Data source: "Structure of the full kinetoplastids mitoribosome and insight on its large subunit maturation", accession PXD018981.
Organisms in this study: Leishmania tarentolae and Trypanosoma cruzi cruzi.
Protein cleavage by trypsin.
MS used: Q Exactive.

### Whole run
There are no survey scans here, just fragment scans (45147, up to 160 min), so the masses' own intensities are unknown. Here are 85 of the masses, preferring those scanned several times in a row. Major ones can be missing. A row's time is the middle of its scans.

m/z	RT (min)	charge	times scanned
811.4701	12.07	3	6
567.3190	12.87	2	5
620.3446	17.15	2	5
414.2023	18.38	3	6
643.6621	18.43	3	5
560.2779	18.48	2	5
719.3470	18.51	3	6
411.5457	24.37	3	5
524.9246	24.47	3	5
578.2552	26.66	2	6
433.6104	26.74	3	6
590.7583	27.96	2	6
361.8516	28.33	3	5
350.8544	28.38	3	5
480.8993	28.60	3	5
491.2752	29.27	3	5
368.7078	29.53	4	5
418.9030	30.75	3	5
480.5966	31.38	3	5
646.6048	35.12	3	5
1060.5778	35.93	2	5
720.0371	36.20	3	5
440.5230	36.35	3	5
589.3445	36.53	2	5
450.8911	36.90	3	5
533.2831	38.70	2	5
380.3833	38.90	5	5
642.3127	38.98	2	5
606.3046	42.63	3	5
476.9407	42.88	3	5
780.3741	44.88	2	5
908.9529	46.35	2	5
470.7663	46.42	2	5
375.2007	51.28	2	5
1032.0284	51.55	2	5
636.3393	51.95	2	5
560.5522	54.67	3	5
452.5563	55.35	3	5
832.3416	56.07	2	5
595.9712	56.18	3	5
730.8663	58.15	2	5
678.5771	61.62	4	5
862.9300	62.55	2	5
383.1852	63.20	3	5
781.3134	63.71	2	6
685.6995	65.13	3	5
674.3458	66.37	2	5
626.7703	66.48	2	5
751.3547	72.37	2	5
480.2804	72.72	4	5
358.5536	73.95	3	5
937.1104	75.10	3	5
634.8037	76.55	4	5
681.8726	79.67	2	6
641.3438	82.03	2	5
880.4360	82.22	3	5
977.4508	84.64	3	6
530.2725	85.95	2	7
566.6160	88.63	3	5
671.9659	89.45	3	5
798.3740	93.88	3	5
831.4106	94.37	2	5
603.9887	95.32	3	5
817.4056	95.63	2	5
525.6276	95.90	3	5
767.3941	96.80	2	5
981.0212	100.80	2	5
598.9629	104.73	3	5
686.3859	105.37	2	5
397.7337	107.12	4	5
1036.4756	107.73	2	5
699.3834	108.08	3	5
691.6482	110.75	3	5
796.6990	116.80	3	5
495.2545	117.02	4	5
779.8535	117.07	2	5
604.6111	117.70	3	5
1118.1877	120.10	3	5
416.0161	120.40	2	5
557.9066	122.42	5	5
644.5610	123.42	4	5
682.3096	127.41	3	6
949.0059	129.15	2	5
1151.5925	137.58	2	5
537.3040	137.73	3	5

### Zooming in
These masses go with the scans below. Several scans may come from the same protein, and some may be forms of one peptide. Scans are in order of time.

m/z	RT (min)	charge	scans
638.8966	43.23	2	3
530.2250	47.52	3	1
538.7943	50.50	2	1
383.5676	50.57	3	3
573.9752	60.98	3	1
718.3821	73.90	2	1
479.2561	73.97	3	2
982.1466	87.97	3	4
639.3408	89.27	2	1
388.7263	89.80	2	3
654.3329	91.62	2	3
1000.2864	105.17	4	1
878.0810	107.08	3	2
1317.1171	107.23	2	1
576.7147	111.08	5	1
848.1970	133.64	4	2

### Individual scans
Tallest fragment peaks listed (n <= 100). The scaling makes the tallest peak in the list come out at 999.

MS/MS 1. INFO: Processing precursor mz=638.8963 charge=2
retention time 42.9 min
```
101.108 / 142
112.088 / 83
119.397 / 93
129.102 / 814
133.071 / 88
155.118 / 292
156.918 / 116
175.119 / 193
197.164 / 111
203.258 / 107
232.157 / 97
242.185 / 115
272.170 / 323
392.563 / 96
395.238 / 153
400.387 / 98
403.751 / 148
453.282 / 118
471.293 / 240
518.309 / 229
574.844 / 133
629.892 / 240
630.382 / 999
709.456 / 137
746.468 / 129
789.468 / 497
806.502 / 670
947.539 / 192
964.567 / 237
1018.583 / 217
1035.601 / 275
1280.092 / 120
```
Possible identities:
- KIASAPPARIPR (very high, 99%)
Protein: Treble clef zinc finger domain-containing protein (C3747_2g119, A0A2V2XL05, Trypanosoma cruzi)
Assigned peaks: 101.108 = a(1) | 112.088 = imm. R-NH3 | 175.119 = y(1) | 242.185 = b(2) | 272.170 = y(2) | 395.238 = y(7)-NH3^2+ | 403.751 = y(7)^2+ | 453.282 = b(5)-H2O | 471.293 = b(5) | 518.309 = y(10)^2+ | 574.844 = y(11)^2+ | 629.892 = prec-H2O^2+ | 630.382 = prec-NH3^2+ | 709.456 = y(6) | 789.468 = y(7)-NH3 | 806.502 = y(7) | 947.539 = y(9)-NH3 | 964.567 = y(9) | 1018.583 = y(10)-NH3 | 1035.601 = y(10)

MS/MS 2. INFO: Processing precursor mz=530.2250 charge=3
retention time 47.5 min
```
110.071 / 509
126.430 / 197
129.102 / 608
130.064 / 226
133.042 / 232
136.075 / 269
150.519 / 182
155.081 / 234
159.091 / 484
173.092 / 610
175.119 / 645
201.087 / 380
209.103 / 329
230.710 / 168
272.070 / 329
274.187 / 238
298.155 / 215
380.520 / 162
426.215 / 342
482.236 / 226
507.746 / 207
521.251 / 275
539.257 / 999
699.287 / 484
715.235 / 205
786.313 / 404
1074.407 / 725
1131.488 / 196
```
Possible identities:
- AEWKC(+57.02)QSC(+57.02)GGSYR (very high, 99%)
Protein: Treble clef zinc finger domain-containing protein (C3747_2g119, A0A2V2XL05, Trypanosoma cruzi)
Assigned peaks: 133.042 = imm. C(cam) | 136.075 = imm. Y | 159.091 = imm. W | 173.092 = a(2) | 175.119 = y(1) | 201.087 = b(2) | 482.236 = y(4) | 521.251 = y(5)-H2O | 539.257 = y(5) | 699.287 = y(6) | 786.313 = y(7) | 1074.407 = y(9)

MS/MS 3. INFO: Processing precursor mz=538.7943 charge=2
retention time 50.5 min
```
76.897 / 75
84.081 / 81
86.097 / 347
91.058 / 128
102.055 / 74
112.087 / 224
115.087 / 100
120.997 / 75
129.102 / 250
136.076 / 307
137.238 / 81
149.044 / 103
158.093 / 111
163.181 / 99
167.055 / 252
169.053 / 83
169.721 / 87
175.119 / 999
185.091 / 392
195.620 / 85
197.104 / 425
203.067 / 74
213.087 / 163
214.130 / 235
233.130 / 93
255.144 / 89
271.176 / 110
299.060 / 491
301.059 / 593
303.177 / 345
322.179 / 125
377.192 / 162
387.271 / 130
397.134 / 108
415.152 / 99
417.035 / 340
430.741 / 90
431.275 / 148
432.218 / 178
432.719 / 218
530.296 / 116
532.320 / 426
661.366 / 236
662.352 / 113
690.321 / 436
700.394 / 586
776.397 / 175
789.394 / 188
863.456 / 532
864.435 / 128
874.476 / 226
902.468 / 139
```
Possible identities:
- GRYPSEVLR (high, 95%)
Protein: Treble clef zinc finger domain-containing protein (C3747_2g119, A0A2V2XL05, Trypanosoma cruzi)
Assigned peaks: 86.097 = imm. L/I | 102.055 = imm. E | 112.087 = imm. R-NH3 | 136.076 = imm. Y | 158.093 = y(1)-NH3 | 175.119 = y(1) | 185.091 = internal PS | 197.104 = b(2)-NH3 | 214.130 = b(2) | 271.176 = y(2)-NH3 | 377.192 = b(3) | 387.271 = y(3) | 690.321 = b(6) | 700.394 = y(6) | 789.394 = b(7) | 863.456 = y(7) | 874.476 = a(8) | 902.468 = b(8)

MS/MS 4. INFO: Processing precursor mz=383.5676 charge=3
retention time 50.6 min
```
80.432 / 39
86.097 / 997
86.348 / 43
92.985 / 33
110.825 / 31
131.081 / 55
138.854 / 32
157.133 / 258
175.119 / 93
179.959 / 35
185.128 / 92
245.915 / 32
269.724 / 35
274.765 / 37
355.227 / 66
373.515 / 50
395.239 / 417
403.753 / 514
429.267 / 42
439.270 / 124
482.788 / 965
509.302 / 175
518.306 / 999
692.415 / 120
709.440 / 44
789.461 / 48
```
Compared with scan 1, the neutral mass is about 128.10 Da lighter. Recurring here: scan 1's y(1), y(6), y(7)^2+ and y(10)^2+.
Possible identities:
- IASAPPARIPR (very high, 99%)
Protein: Treble clef zinc finger domain-containing protein (C3747_2g119, A0A2V2XL05, Trypanosoma cruzi)
Assigned peaks: 86.097 = imm. L/I | 157.133 = a(2) | 175.119 = y(1) | 185.128 = b(2) | 355.227 = y(6)^2+ | 395.239 = y(7)-NH3^2+ | 403.753 = y(7)^2+ | 439.270 = b(9)^2+ | 482.788 = y(9)^2+ | 509.302 = y(10)-H2O^2+ | 518.306 = y(10)^2+ | 692.415 = y(6)-NH3 | 709.440 = y(6)

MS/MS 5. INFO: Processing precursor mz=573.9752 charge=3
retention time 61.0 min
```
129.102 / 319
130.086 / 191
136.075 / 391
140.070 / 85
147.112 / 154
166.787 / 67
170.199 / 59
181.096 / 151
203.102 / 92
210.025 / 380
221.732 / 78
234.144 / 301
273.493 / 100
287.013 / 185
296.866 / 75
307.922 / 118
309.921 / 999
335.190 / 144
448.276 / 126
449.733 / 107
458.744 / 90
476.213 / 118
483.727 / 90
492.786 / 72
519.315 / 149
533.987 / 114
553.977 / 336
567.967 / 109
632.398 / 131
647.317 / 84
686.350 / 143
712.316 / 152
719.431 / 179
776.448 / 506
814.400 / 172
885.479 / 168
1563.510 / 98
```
Possible identities:
- ETDKKDNLGSLALTSK (very high, 99%)
Protein: Treble clef zinc finger domain-containing protein (C3747_2g119, A0A2V2XL05, Trypanosoma cruzi)
Assigned peaks: 129.102 = y(1)-H2O | 130.086 = y(1)-NH3 | 147.112 = y(1) | 203.102 = a(2) | 234.144 = y(2) | 335.190 = y(3) | 448.276 = y(4) | 519.315 = y(5) | 567.967 = prec-H2O^3+ | 632.398 = y(6) | 719.431 = y(7) | 776.448 = y(8)

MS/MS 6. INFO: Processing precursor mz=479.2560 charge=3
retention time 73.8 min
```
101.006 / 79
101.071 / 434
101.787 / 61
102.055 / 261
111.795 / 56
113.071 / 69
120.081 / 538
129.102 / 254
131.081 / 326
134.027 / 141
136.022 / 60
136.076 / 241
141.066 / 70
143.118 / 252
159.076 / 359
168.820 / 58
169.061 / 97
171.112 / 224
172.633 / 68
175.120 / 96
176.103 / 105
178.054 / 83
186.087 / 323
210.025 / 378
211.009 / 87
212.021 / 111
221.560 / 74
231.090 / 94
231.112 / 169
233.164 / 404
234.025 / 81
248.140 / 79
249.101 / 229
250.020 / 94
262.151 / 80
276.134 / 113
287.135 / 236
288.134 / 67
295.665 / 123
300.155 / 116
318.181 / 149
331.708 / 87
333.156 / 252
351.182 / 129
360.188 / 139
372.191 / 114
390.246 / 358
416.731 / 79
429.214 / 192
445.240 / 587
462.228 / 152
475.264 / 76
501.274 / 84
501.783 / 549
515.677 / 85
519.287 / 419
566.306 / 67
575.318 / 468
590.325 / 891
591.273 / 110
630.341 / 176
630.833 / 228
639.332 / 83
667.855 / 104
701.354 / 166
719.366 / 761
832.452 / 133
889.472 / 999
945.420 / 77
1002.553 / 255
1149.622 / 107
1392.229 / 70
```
Possible identities:
- TGQFLGLEAESRK (very high, 99%)
Protein: Treble clef zinc finger domain-containing protein (C3747_2g119, A0A2V2XL05, Trypanosoma cruzi)
Assigned peaks: 101.071 = imm. Q | 102.055 = imm. E | 120.081 = imm. F | 129.102 = y(1)-H2O | 131.081 = a(2) | 141.066 = b(2)-H2O | 143.118 = internal LG-CO | 159.076 = b(2) | 171.112 = internal LG | 186.087 = internal GQ | 248.140 = internal QF-CO | 276.134 = internal QF | 287.135 = b(3) | 295.665 = y(5)^2+ | 300.155 = internal GLE | 318.181 = internal FLG | 333.156 = internal GQF | 351.182 = y(6)-H2O^2+ | 360.188 = y(6)^2+ | 390.246 = y(3) | 416.731 = y(7)^2+ | 445.240 = y(8)^2+ | 501.274 = y(4)-H2O | 501.783 = y(9)^2+ | 519.287 = y(4) | 566.306 = y(10)-H2O^2+ | 575.318 = y(10)^2+ | 590.325 = y(5) | 630.341 = y(11)-H2O^2+ | 630.833 = y(11)-NH3^2+ | 667.855 = y(12)^2+ | 701.354 = y(6)-H2O | 719.366 = y(6) | 832.452 = y(7) | 889.472 = y(8) | 1002.553 = y(9) | 1149.622 = y(10)

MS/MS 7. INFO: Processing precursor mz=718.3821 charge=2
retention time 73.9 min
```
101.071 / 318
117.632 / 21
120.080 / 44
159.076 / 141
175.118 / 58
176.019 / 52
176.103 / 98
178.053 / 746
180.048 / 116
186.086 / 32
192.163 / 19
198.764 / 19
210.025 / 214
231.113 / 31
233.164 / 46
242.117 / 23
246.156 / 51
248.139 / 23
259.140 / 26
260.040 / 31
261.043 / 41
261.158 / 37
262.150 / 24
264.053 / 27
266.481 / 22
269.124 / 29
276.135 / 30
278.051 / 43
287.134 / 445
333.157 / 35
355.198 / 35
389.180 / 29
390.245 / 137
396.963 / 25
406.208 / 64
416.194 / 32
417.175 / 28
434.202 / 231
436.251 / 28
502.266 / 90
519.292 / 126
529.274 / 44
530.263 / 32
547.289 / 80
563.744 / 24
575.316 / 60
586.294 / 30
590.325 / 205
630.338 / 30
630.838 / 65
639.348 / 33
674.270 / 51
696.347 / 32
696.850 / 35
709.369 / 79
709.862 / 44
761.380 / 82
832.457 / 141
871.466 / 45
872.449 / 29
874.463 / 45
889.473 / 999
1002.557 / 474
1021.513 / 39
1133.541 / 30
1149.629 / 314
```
Same neutral mass as scan 6, in a different charge state and at about the same time. The peaks in common include scan 6's y(3), y(4), y(5), y(7), y(8), y(9), y(10) and y(10)^2+.
Possible identities:
- TGQFLGLEAESRK (very high, 99%)
Protein: Treble clef zinc finger domain-containing protein (C3747_2g119, A0A2V2XL05, Trypanosoma cruzi)
Assigned peaks: 101.071 = imm. Q | 120.080 = imm. F | 159.076 = b(2) | 186.086 = internal GQ | 233.164 = internal FL-CO | 248.139 = internal QF-CO | 259.140 = a(3) | 261.158 = internal FL | 269.124 = b(3)-H2O | 276.135 = internal QF | 287.134 = b(3) | 333.157 = internal GQF | 390.245 = y(3) | 406.208 = a(4) | 416.194 = b(4)-H2O | 417.175 = b(4)-NH3 | 434.202 = b(4) | 502.266 = y(4)-NH3 | 519.292 = y(4) | 529.274 = b(5)-H2O | 530.263 = b(5)-NH3 | 547.289 = b(5) | 575.316 = y(10)^2+ | 586.294 = b(6)-H2O | 590.325 = y(5) | 630.338 = y(11)-H2O^2+ | 630.838 = y(11)-NH3^2+ | 639.348 = y(11)^2+ | 709.369 = prec-H2O^2+ | 709.862 = prec-NH3^2+ | 832.457 = y(7) | 871.466 = y(8)-H2O | 872.449 = y(8)-NH3 | 889.473 = y(8) | 1002.557 = y(9) | 1133.541 = b(11) | 1149.629 = y(10)

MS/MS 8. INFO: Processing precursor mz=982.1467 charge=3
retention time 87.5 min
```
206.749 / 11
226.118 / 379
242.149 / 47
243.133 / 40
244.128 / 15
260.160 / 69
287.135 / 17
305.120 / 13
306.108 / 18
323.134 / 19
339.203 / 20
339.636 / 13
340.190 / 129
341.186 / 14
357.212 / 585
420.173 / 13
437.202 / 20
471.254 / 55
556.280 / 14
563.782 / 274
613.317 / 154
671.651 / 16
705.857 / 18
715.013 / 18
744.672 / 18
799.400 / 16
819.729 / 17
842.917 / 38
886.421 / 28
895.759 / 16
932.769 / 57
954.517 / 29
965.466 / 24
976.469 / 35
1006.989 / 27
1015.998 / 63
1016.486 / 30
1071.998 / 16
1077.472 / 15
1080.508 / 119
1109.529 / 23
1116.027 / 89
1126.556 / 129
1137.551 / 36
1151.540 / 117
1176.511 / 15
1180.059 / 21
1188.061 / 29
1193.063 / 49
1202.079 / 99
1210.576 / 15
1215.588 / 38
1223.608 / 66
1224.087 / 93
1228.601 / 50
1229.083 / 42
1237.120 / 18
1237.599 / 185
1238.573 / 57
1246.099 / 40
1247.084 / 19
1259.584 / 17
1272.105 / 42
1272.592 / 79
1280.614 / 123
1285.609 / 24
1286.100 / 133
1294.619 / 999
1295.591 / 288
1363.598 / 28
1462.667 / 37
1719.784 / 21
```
Possible identities:
- RREQAIAEGDVPSSTSSSATEAATANPQL (very high, 99%)
Protein: Putative MRB1-associated protein (C3747_19g258, A0A2V2XA66, Trypanosoma cruzi)
Assigned peaks: 226.118 = internal PQ | 242.149 = y(2)-H2O | 243.133 = y(2)-NH3 | 244.128 = internal AAT | 260.160 = y(2) | 287.135 = internal TAN | 339.203 = y(3)-H2O | 340.190 = y(3)-NH3 | 357.212 = y(3) | 471.254 = y(4) | 563.782 = b(10)^2+ | 613.317 = b(11)^2+ | 799.400 = b(15)^2+ | 842.917 = b(16)^2+ | 886.421 = b(17)^2+ | 954.517 = b(8) | 965.466 = b(19)^2+ | 976.469 = prec-NH3^3+ | 1006.989 = b(20)-H2O^2+ | 1015.998 = b(20)^2+ | 1071.998 = b(21)-NH3^2+ | 1080.508 = b(21)^2+ | 1109.529 = b(10)-NH3 | 1116.027 = b(22)^2+ | 1126.556 = b(10) | 1151.540 = b(23)^2+ | 1193.063 = b(24)-H2O^2+ | 1202.079 = b(24)^2+ | 1228.601 = b(25)-H2O^2+ | 1229.083 = b(25)-NH3^2+ | 1237.599 = b(25)^2+ | 1285.609 = b(26)-H2O^2+ | 1286.100 = b(26)-NH3^2+ | 1294.619 = b(26)^2+ | 1719.784 = y(18)

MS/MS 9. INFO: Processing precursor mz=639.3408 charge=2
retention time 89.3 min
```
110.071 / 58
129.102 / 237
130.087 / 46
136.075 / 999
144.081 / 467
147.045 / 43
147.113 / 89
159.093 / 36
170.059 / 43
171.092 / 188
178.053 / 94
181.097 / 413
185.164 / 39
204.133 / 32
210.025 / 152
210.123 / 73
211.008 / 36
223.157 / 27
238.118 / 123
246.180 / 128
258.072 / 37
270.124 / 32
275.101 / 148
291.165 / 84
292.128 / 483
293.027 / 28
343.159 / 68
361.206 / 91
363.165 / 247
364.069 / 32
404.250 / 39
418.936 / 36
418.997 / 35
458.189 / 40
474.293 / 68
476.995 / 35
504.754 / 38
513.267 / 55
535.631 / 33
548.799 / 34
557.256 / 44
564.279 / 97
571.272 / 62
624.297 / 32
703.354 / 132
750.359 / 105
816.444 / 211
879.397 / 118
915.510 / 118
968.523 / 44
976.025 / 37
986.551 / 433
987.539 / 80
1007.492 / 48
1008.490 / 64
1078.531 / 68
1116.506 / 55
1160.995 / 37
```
Possible identities:
- YQAVINDIDVK (very high, 99%)
Protein: Treble clef zinc finger domain-containing protein (C3747_2g119, A0A2V2XL05, Trypanosoma cruzi)
Assigned peaks: 129.102 = y(1)-H2O | 130.087 = y(1)-NH3 | 136.075 = imm. Y | 147.113 = y(1) | 246.180 = y(2) | 275.101 = b(2)-NH3 | 292.128 = b(2) | 343.159 = internal IND | 361.206 = y(3) | 363.165 = b(3) | 458.189 = internal NDID | 474.293 = y(4) | 548.799 = y(10)-H2O^2+ | 703.354 = y(6) | 816.444 = y(7) | 915.510 = y(8) | 986.551 = y(9)

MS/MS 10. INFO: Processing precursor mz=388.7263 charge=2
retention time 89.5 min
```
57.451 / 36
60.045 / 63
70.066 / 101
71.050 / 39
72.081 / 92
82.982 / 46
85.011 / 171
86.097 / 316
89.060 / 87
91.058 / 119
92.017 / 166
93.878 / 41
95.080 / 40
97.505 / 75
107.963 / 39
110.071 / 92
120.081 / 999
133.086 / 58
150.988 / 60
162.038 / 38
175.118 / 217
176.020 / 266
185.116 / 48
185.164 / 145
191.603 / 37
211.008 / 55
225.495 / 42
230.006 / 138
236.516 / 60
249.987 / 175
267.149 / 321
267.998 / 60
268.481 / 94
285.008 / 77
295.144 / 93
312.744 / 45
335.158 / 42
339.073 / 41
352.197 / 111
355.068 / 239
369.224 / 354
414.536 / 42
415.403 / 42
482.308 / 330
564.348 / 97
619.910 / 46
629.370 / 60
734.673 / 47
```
Possible identities: not identified

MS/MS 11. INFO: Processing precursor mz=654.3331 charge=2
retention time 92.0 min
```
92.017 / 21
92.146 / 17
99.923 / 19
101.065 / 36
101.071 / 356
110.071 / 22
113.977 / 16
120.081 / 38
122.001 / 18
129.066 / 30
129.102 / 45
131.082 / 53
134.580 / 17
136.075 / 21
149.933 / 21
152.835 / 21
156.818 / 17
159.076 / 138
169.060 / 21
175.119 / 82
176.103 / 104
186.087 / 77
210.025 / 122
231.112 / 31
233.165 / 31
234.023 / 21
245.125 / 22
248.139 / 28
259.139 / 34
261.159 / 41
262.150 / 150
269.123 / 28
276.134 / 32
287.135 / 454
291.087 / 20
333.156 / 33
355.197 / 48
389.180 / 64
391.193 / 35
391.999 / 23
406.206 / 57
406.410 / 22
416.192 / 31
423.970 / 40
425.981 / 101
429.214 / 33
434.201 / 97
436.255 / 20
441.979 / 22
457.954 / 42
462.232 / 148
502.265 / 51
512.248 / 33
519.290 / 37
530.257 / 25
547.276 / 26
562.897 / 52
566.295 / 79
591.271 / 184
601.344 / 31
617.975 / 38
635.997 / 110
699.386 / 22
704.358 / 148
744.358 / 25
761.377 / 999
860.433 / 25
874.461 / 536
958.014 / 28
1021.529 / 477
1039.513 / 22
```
Compared with scan 6, this peptide measures about 128.09 Da lighter. Shared peaks include scan 6's b(2) and b(3). Moved by the same mass: scan 6's y(3) to 262.150 (y(2) here), y(4) to 391.193 (y(3) here), y(5) to 462.232 (y(4) here), y(6) to 591.271 (y(5) here), y(7) to 704.358 (y(6) here).
Possible identities:
- TGQFLGLEAESR (very high, 99%)
Protein: Treble clef zinc finger domain-containing protein (C3747_2g119, A0A2V2XL05, Trypanosoma cruzi)
Assigned peaks: 101.071 = imm. Q | 120.081 = imm. F | 131.082 = a(2) | 159.076 = b(2) | 175.119 = y(1) | 186.087 = internal GQ | 233.165 = internal FL-CO | 245.125 = y(2)-NH3 | 248.139 = internal QF-CO | 259.139 = a(3) | 261.159 = internal FL | 262.150 = y(2) | 269.123 = b(3)-H2O | 276.134 = internal QF | 287.135 = b(3) | 333.156 = internal GQF | 391.193 = y(3) | 406.206 = a(4) | 416.192 = b(4)-H2O | 434.201 = b(4) | 462.232 = y(4) | 502.265 = y(9)-H2O^2+ | 530.257 = b(5)-NH3 | 566.295 = y(10)-H2O^2+ | 591.271 = y(5) | 699.386 = b(7)-H2O | 704.358 = y(6) | 744.358 = y(7)-NH3 | 761.377 = y(7) | 874.461 = y(8) | 1021.529 = y(9)

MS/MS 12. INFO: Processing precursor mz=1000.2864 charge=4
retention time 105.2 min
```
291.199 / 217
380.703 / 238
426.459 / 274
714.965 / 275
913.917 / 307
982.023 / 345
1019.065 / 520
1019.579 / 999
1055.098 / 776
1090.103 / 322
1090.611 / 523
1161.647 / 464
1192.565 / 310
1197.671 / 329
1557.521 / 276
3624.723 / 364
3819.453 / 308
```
Possible identities: unassigned

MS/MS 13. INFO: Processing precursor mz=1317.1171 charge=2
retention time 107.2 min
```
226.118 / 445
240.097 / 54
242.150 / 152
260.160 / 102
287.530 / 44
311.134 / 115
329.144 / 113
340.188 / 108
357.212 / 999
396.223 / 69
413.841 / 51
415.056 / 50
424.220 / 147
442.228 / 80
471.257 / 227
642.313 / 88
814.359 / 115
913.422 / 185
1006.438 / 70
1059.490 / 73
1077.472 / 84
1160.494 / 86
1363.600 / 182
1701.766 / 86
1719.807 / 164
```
Possible identities:
- EQAIAEGDVPSSTSSSATEAATANPQL as its M+1 isotope (high, 90%)
Protein: Putative MRB1-associated protein (C3747_19g258, A0A2V2XA66, Trypanosoma cruzi)
Assigned peaks: 226.118 = internal PQ | 240.097 = b(2)-H2O | 242.150 = y(2)-H2O | 260.160 = y(2) | 311.134 = b(3)-H2O | 329.144 = b(3) | 340.188 = y(3)-NH3 | 357.212 = y(3) | 424.220 = b(4)-H2O | 442.228 = b(4) | 471.257 = y(4) | 642.313 = b(6) | 814.359 = b(8) | 913.422 = b(9) | 1701.766 = b(18)-NH3 | 1719.807 = y(18)

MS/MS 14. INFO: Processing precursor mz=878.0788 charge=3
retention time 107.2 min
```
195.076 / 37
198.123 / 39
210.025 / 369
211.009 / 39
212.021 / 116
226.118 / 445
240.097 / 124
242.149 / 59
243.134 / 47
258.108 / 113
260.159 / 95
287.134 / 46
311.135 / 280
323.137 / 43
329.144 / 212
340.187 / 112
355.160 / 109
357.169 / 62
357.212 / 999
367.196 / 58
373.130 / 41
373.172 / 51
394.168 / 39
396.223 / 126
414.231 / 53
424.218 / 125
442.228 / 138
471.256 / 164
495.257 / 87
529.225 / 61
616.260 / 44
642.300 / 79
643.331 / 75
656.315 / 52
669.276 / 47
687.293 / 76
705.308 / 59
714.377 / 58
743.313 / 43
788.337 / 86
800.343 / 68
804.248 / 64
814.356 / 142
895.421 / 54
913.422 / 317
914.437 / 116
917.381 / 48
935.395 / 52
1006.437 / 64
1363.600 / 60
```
Against scan 8, this peptide measures about 312.20 Da lighter. Shared peaks include scan 8's y(2), y(3) and y(4). Shifted by that mass: scan 8's b(10) to 814.356 (b(8) here).
Possible identities:
- EQAIAEGDVPSSTSSSATEAATANPQL (high, 90%)
Protein: Putative MRB1-associated protein (C3747_19g258, A0A2V2XA66, Trypanosoma cruzi)
Assigned peaks: 198.123 = internal PQ-CO | 226.118 = internal PQ | 240.097 = b(2)-H2O | 242.149 = y(2)-H2O | 243.134 = y(2)-NH3 | 258.108 = b(2) | 260.159 = y(2) | 287.134 = internal TAN | 311.135 = b(3)-H2O | 329.144 = b(3) | 340.187 = y(3)-NH3 | 357.212 = y(3) | 373.172 = internal PSST | 414.231 = a(4) | 424.218 = b(4)-H2O | 442.228 = b(4) | 471.256 = y(4) | 495.257 = b(5)-H2O | 714.377 = y(7) | 814.356 = b(8) | 913.422 = b(9)

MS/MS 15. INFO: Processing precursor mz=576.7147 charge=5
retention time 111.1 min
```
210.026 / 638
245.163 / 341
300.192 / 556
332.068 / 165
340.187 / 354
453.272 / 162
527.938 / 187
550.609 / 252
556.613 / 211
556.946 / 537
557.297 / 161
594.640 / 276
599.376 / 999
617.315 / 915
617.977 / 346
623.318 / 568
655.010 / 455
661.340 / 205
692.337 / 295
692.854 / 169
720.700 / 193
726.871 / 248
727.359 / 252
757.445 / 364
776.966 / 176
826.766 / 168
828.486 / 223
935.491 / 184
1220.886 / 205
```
Possible identities:
- GRYPSEVLREQHQSLSLAASAPELIK (low, 60%)
- something unlisted (low, 40%)
Protein: Treble clef zinc finger domain-containing protein (C3747_2g119, A0A2V2XL05, Trypanosoma cruzi), if the peptide is right
Assigned peaks: 300.192 = y(5)^2+ | 340.187 = internal PEL | 453.272 = internal PELI | 556.613 = b(14)^3+ | 599.376 = y(5) | 623.318 = b(16)^3+ | 726.871 = b(12)^2+ | 757.445 = y(7) | 828.486 = y(8)

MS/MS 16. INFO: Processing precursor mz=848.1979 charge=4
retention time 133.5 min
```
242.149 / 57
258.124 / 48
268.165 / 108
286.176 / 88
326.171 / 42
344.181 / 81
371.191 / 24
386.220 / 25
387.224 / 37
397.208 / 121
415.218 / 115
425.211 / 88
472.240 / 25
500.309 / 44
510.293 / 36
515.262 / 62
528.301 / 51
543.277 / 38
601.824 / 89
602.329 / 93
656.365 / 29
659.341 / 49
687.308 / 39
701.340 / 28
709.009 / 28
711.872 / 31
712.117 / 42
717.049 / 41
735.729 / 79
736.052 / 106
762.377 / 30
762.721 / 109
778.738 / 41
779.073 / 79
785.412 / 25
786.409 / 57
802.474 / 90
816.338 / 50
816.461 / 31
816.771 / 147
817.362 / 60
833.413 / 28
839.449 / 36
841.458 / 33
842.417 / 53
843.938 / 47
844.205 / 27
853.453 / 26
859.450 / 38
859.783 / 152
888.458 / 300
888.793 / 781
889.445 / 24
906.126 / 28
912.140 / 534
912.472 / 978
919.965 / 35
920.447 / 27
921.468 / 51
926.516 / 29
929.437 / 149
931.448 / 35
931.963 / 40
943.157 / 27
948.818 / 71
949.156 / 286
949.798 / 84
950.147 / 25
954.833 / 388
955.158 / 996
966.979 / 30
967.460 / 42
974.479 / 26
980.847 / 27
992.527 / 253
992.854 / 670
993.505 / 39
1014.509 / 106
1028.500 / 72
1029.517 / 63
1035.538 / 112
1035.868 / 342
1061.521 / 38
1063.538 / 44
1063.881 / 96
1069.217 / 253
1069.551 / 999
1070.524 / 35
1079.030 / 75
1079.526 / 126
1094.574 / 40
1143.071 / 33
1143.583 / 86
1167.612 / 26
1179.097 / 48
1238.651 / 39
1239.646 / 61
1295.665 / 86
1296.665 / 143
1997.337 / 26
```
Possible identities:
- AITELQASELEGATIFLREDREDTVLVNTR (high, 90%)
Protein: Putative MRB1-associated protein (C3747_19g258, A0A2V2XA66, Trypanosoma cruzi)
Assigned peaks: 268.165 = b(3)-H2O | 286.176 = b(3) | 326.171 = internal ITE-H2O | 344.181 = internal ITE | 371.191 = internal ELQ | 387.224 = a(4) | 397.208 = b(4)-H2O | 415.218 = b(4) | 472.240 = internal TELQ | 500.309 = a(5) | 510.293 = b(5)-H2O | 515.262 = y(9)-NH3^2+ | 528.301 = b(5) | 601.824 = y(10)^2+ | 602.329 = y(10)^2+ isotope | 656.365 = b(6) | 659.341 = y(11)^2+ | 735.729 = y(19)^3+ | 778.738 = y(20)^3+ | 779.073 = y(20)^3+ isotope | 802.474 = y(7) | 843.938 = prec-NH3^4+ | 859.450 = y(22)^3+ | 888.458 = y(23)^3+ | 888.793 = y(23)^3+ isotope | 912.140 = y(24)^3+ | 912.472 = y(24)^3+ isotope | 954.833 = y(25)^3+ | 992.527 = y(26)^3+ | 992.854 = y(26)^3+ isotope | 1029.517 = y(9)-NH3 | 1035.538 = y(27)^3+ | 1035.868 = y(27)^3+ isotope | 1069.217 = y(28)^3+ | 1094.574 = b(20)^2+ | 1167.612 = y(20)^2+ | 1295.665 = b(13)-H2O

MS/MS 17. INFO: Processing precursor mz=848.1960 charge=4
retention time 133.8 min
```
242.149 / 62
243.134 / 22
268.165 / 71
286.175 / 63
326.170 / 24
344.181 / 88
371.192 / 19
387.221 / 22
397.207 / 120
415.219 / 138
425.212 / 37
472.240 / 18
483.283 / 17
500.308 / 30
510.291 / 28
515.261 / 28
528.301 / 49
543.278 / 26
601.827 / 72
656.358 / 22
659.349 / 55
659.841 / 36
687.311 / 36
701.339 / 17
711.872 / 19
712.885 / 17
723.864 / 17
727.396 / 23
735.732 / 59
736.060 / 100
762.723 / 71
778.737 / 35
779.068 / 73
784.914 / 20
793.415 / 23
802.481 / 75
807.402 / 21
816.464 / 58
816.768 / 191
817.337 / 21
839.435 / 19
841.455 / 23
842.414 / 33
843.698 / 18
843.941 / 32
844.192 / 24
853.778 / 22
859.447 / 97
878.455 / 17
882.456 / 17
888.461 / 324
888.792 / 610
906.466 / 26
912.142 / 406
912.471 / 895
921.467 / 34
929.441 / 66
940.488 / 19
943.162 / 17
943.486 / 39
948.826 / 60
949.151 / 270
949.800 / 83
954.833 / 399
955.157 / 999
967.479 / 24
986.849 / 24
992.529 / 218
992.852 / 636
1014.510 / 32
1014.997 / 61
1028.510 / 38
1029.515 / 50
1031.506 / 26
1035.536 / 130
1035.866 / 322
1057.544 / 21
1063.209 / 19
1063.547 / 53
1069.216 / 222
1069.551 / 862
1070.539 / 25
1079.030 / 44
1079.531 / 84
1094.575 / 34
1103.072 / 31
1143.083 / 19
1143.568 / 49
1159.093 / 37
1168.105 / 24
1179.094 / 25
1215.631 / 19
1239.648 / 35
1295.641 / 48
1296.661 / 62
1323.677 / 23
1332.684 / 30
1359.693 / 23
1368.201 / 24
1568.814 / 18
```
Same precursor as scan 16 and at about the same time. Shared peaks include scan 16's y(20)^3+, y(22)^3+, y(23)^3+, y(24)^3+, y(25)^3+, y(26)^3+, y(27)^3+ and y(28)^3+.
Possible identities:
- AITELQASELEGATIFLREDREDTVLVNTR (high, 90%)
Protein: Putative MRB1-associated protein (C3747_19g258, A0A2V2XA66, Trypanosoma cruzi)
Assigned peaks: 268.165 = b(3)-H2O | 286.175 = b(3) | 326.170 = internal ITE-H2O | 344.181 = internal ITE | 371.192 = internal ELQ | 387.221 = a(4) | 397.207 = b(4)-H2O | 415.219 = b(4) | 472.240 = internal TELQ | 500.308 = a(5) | 510.291 = b(5)-H2O | 515.261 = y(9)-NH3^2+ | 528.301 = b(5) | 601.827 = y(10)^2+ | 656.358 = b(6) | 659.349 = y(11)^2+ | 723.864 = y(12)^2+ | 727.396 = b(7) | 735.732 = y(19)^3+ | 736.060 = y(19)^3+ isotope | 778.737 = y(20)^3+ | 779.068 = y(20)^3+ isotope | 793.415 = y(13)-NH3^2+ | 802.481 = y(7) | 843.698 = prec-H2O^4+ | 843.941 = prec-NH3^4+ | 844.192 = prec-NH3^4+ isotope | 859.447 = y(22)^3+ | 888.461 = y(23)^3+ | 888.792 = y(23)^3+ isotope | 912.142 = y(24)^3+ | 912.471 = y(24)^3+ isotope | 943.486 = b(9) | 954.833 = y(25)^3+ | 992.529 = y(26)^3+ | 1029.515 = y(9)-NH3 | 1035.536 = y(27)^3+ | 1035.866 = y(27)^3+ isotope | 1069.216 = y(28)^3+ | 1094.575 = b(20)^2+ | 1103.072 = y(19)^2+ | 1159.093 = y(20)-NH3^2+ | 1215.631 = y(21)-NH3^2+ | 1295.641 = b(13)-H2O | 1323.677 = y(23)-NH3^2+

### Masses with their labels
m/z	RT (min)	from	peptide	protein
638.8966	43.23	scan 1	KIASAPPARIPR	Treble clef zinc finger domain-containing protein (A0A2V2XL05)
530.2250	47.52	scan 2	AEWKC(+57.02)QSC(+57.02)GGSYR	Treble clef zinc finger domain-containing protein (A0A2V2XL05)
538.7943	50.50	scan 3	GRYPSEVLR	Treble clef zinc finger domain-containing protein (A0A2V2XL05)
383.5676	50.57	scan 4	IASAPPARIPR	Treble clef zinc finger domain-containing protein (A0A2V2XL05)
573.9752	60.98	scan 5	ETDKKDNLGSLALTSK	Treble clef zinc finger domain-containing protein (A0A2V2XL05)
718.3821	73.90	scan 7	TGQFLGLEAESRK	Treble clef zinc finger domain-containing protein (A0A2V2XL05)
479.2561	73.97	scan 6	TGQFLGLEAESRK	Treble clef zinc finger domain-containing protein (A0A2V2XL05)
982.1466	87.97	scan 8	RREQAIAEGDVPSSTSSSATEAATANPQL	Putative MRB1-associated protein (A0A2V2XA66)
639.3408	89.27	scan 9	YQAVINDIDVK	Treble clef zinc finger domain-containing protein (A0A2V2XL05)
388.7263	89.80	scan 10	unknown	-
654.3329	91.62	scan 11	TGQFLGLEAESR	Treble clef zinc finger domain-containing protein (A0A2V2XL05)
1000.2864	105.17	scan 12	unknown	-
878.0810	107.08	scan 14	EQAIAEGDVPSSTSSSATEAATANPQL	Putative MRB1-associated protein (A0A2V2XA66)
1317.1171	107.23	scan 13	EQAIAEGDVPSSTSSSATEAATANPQL as its M+1 isotope	Putative MRB1-associated protein (A0A2V2XA66)
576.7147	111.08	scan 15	GRYPSEVLREQHQSLSLAASAPELIK (uncertain)	Treble clef zinc finger domain-containing protein (A0A2V2XL05), if the peptide is right
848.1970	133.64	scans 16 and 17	AITELQASELEGATIFLREDREDTVLVNTR	Putative MRB1-associated protein (A0A2V2XA66)

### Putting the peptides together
- Scans 1, 2, 3, 4, 5, 6, 7, 9 and 11: 8 peptides of Treble clef zinc finger domain-containing protein (C3747_2g119, A0A2V2XL05, Trypanosoma cruzi). These scans cover residues 63-73, 124-132, 153-168, 171-183 and 230-253 of its 259 residues. Scan 15 may belong here too.
- Scans 8, 13, 14, 16 and 17: 3 peptides of Putative MRB1-associated protein (C3747_19g258, A0A2V2XA66, Trypanosoma cruzi). These scans cover residues 270-299 and 321-349 of its 349 residues.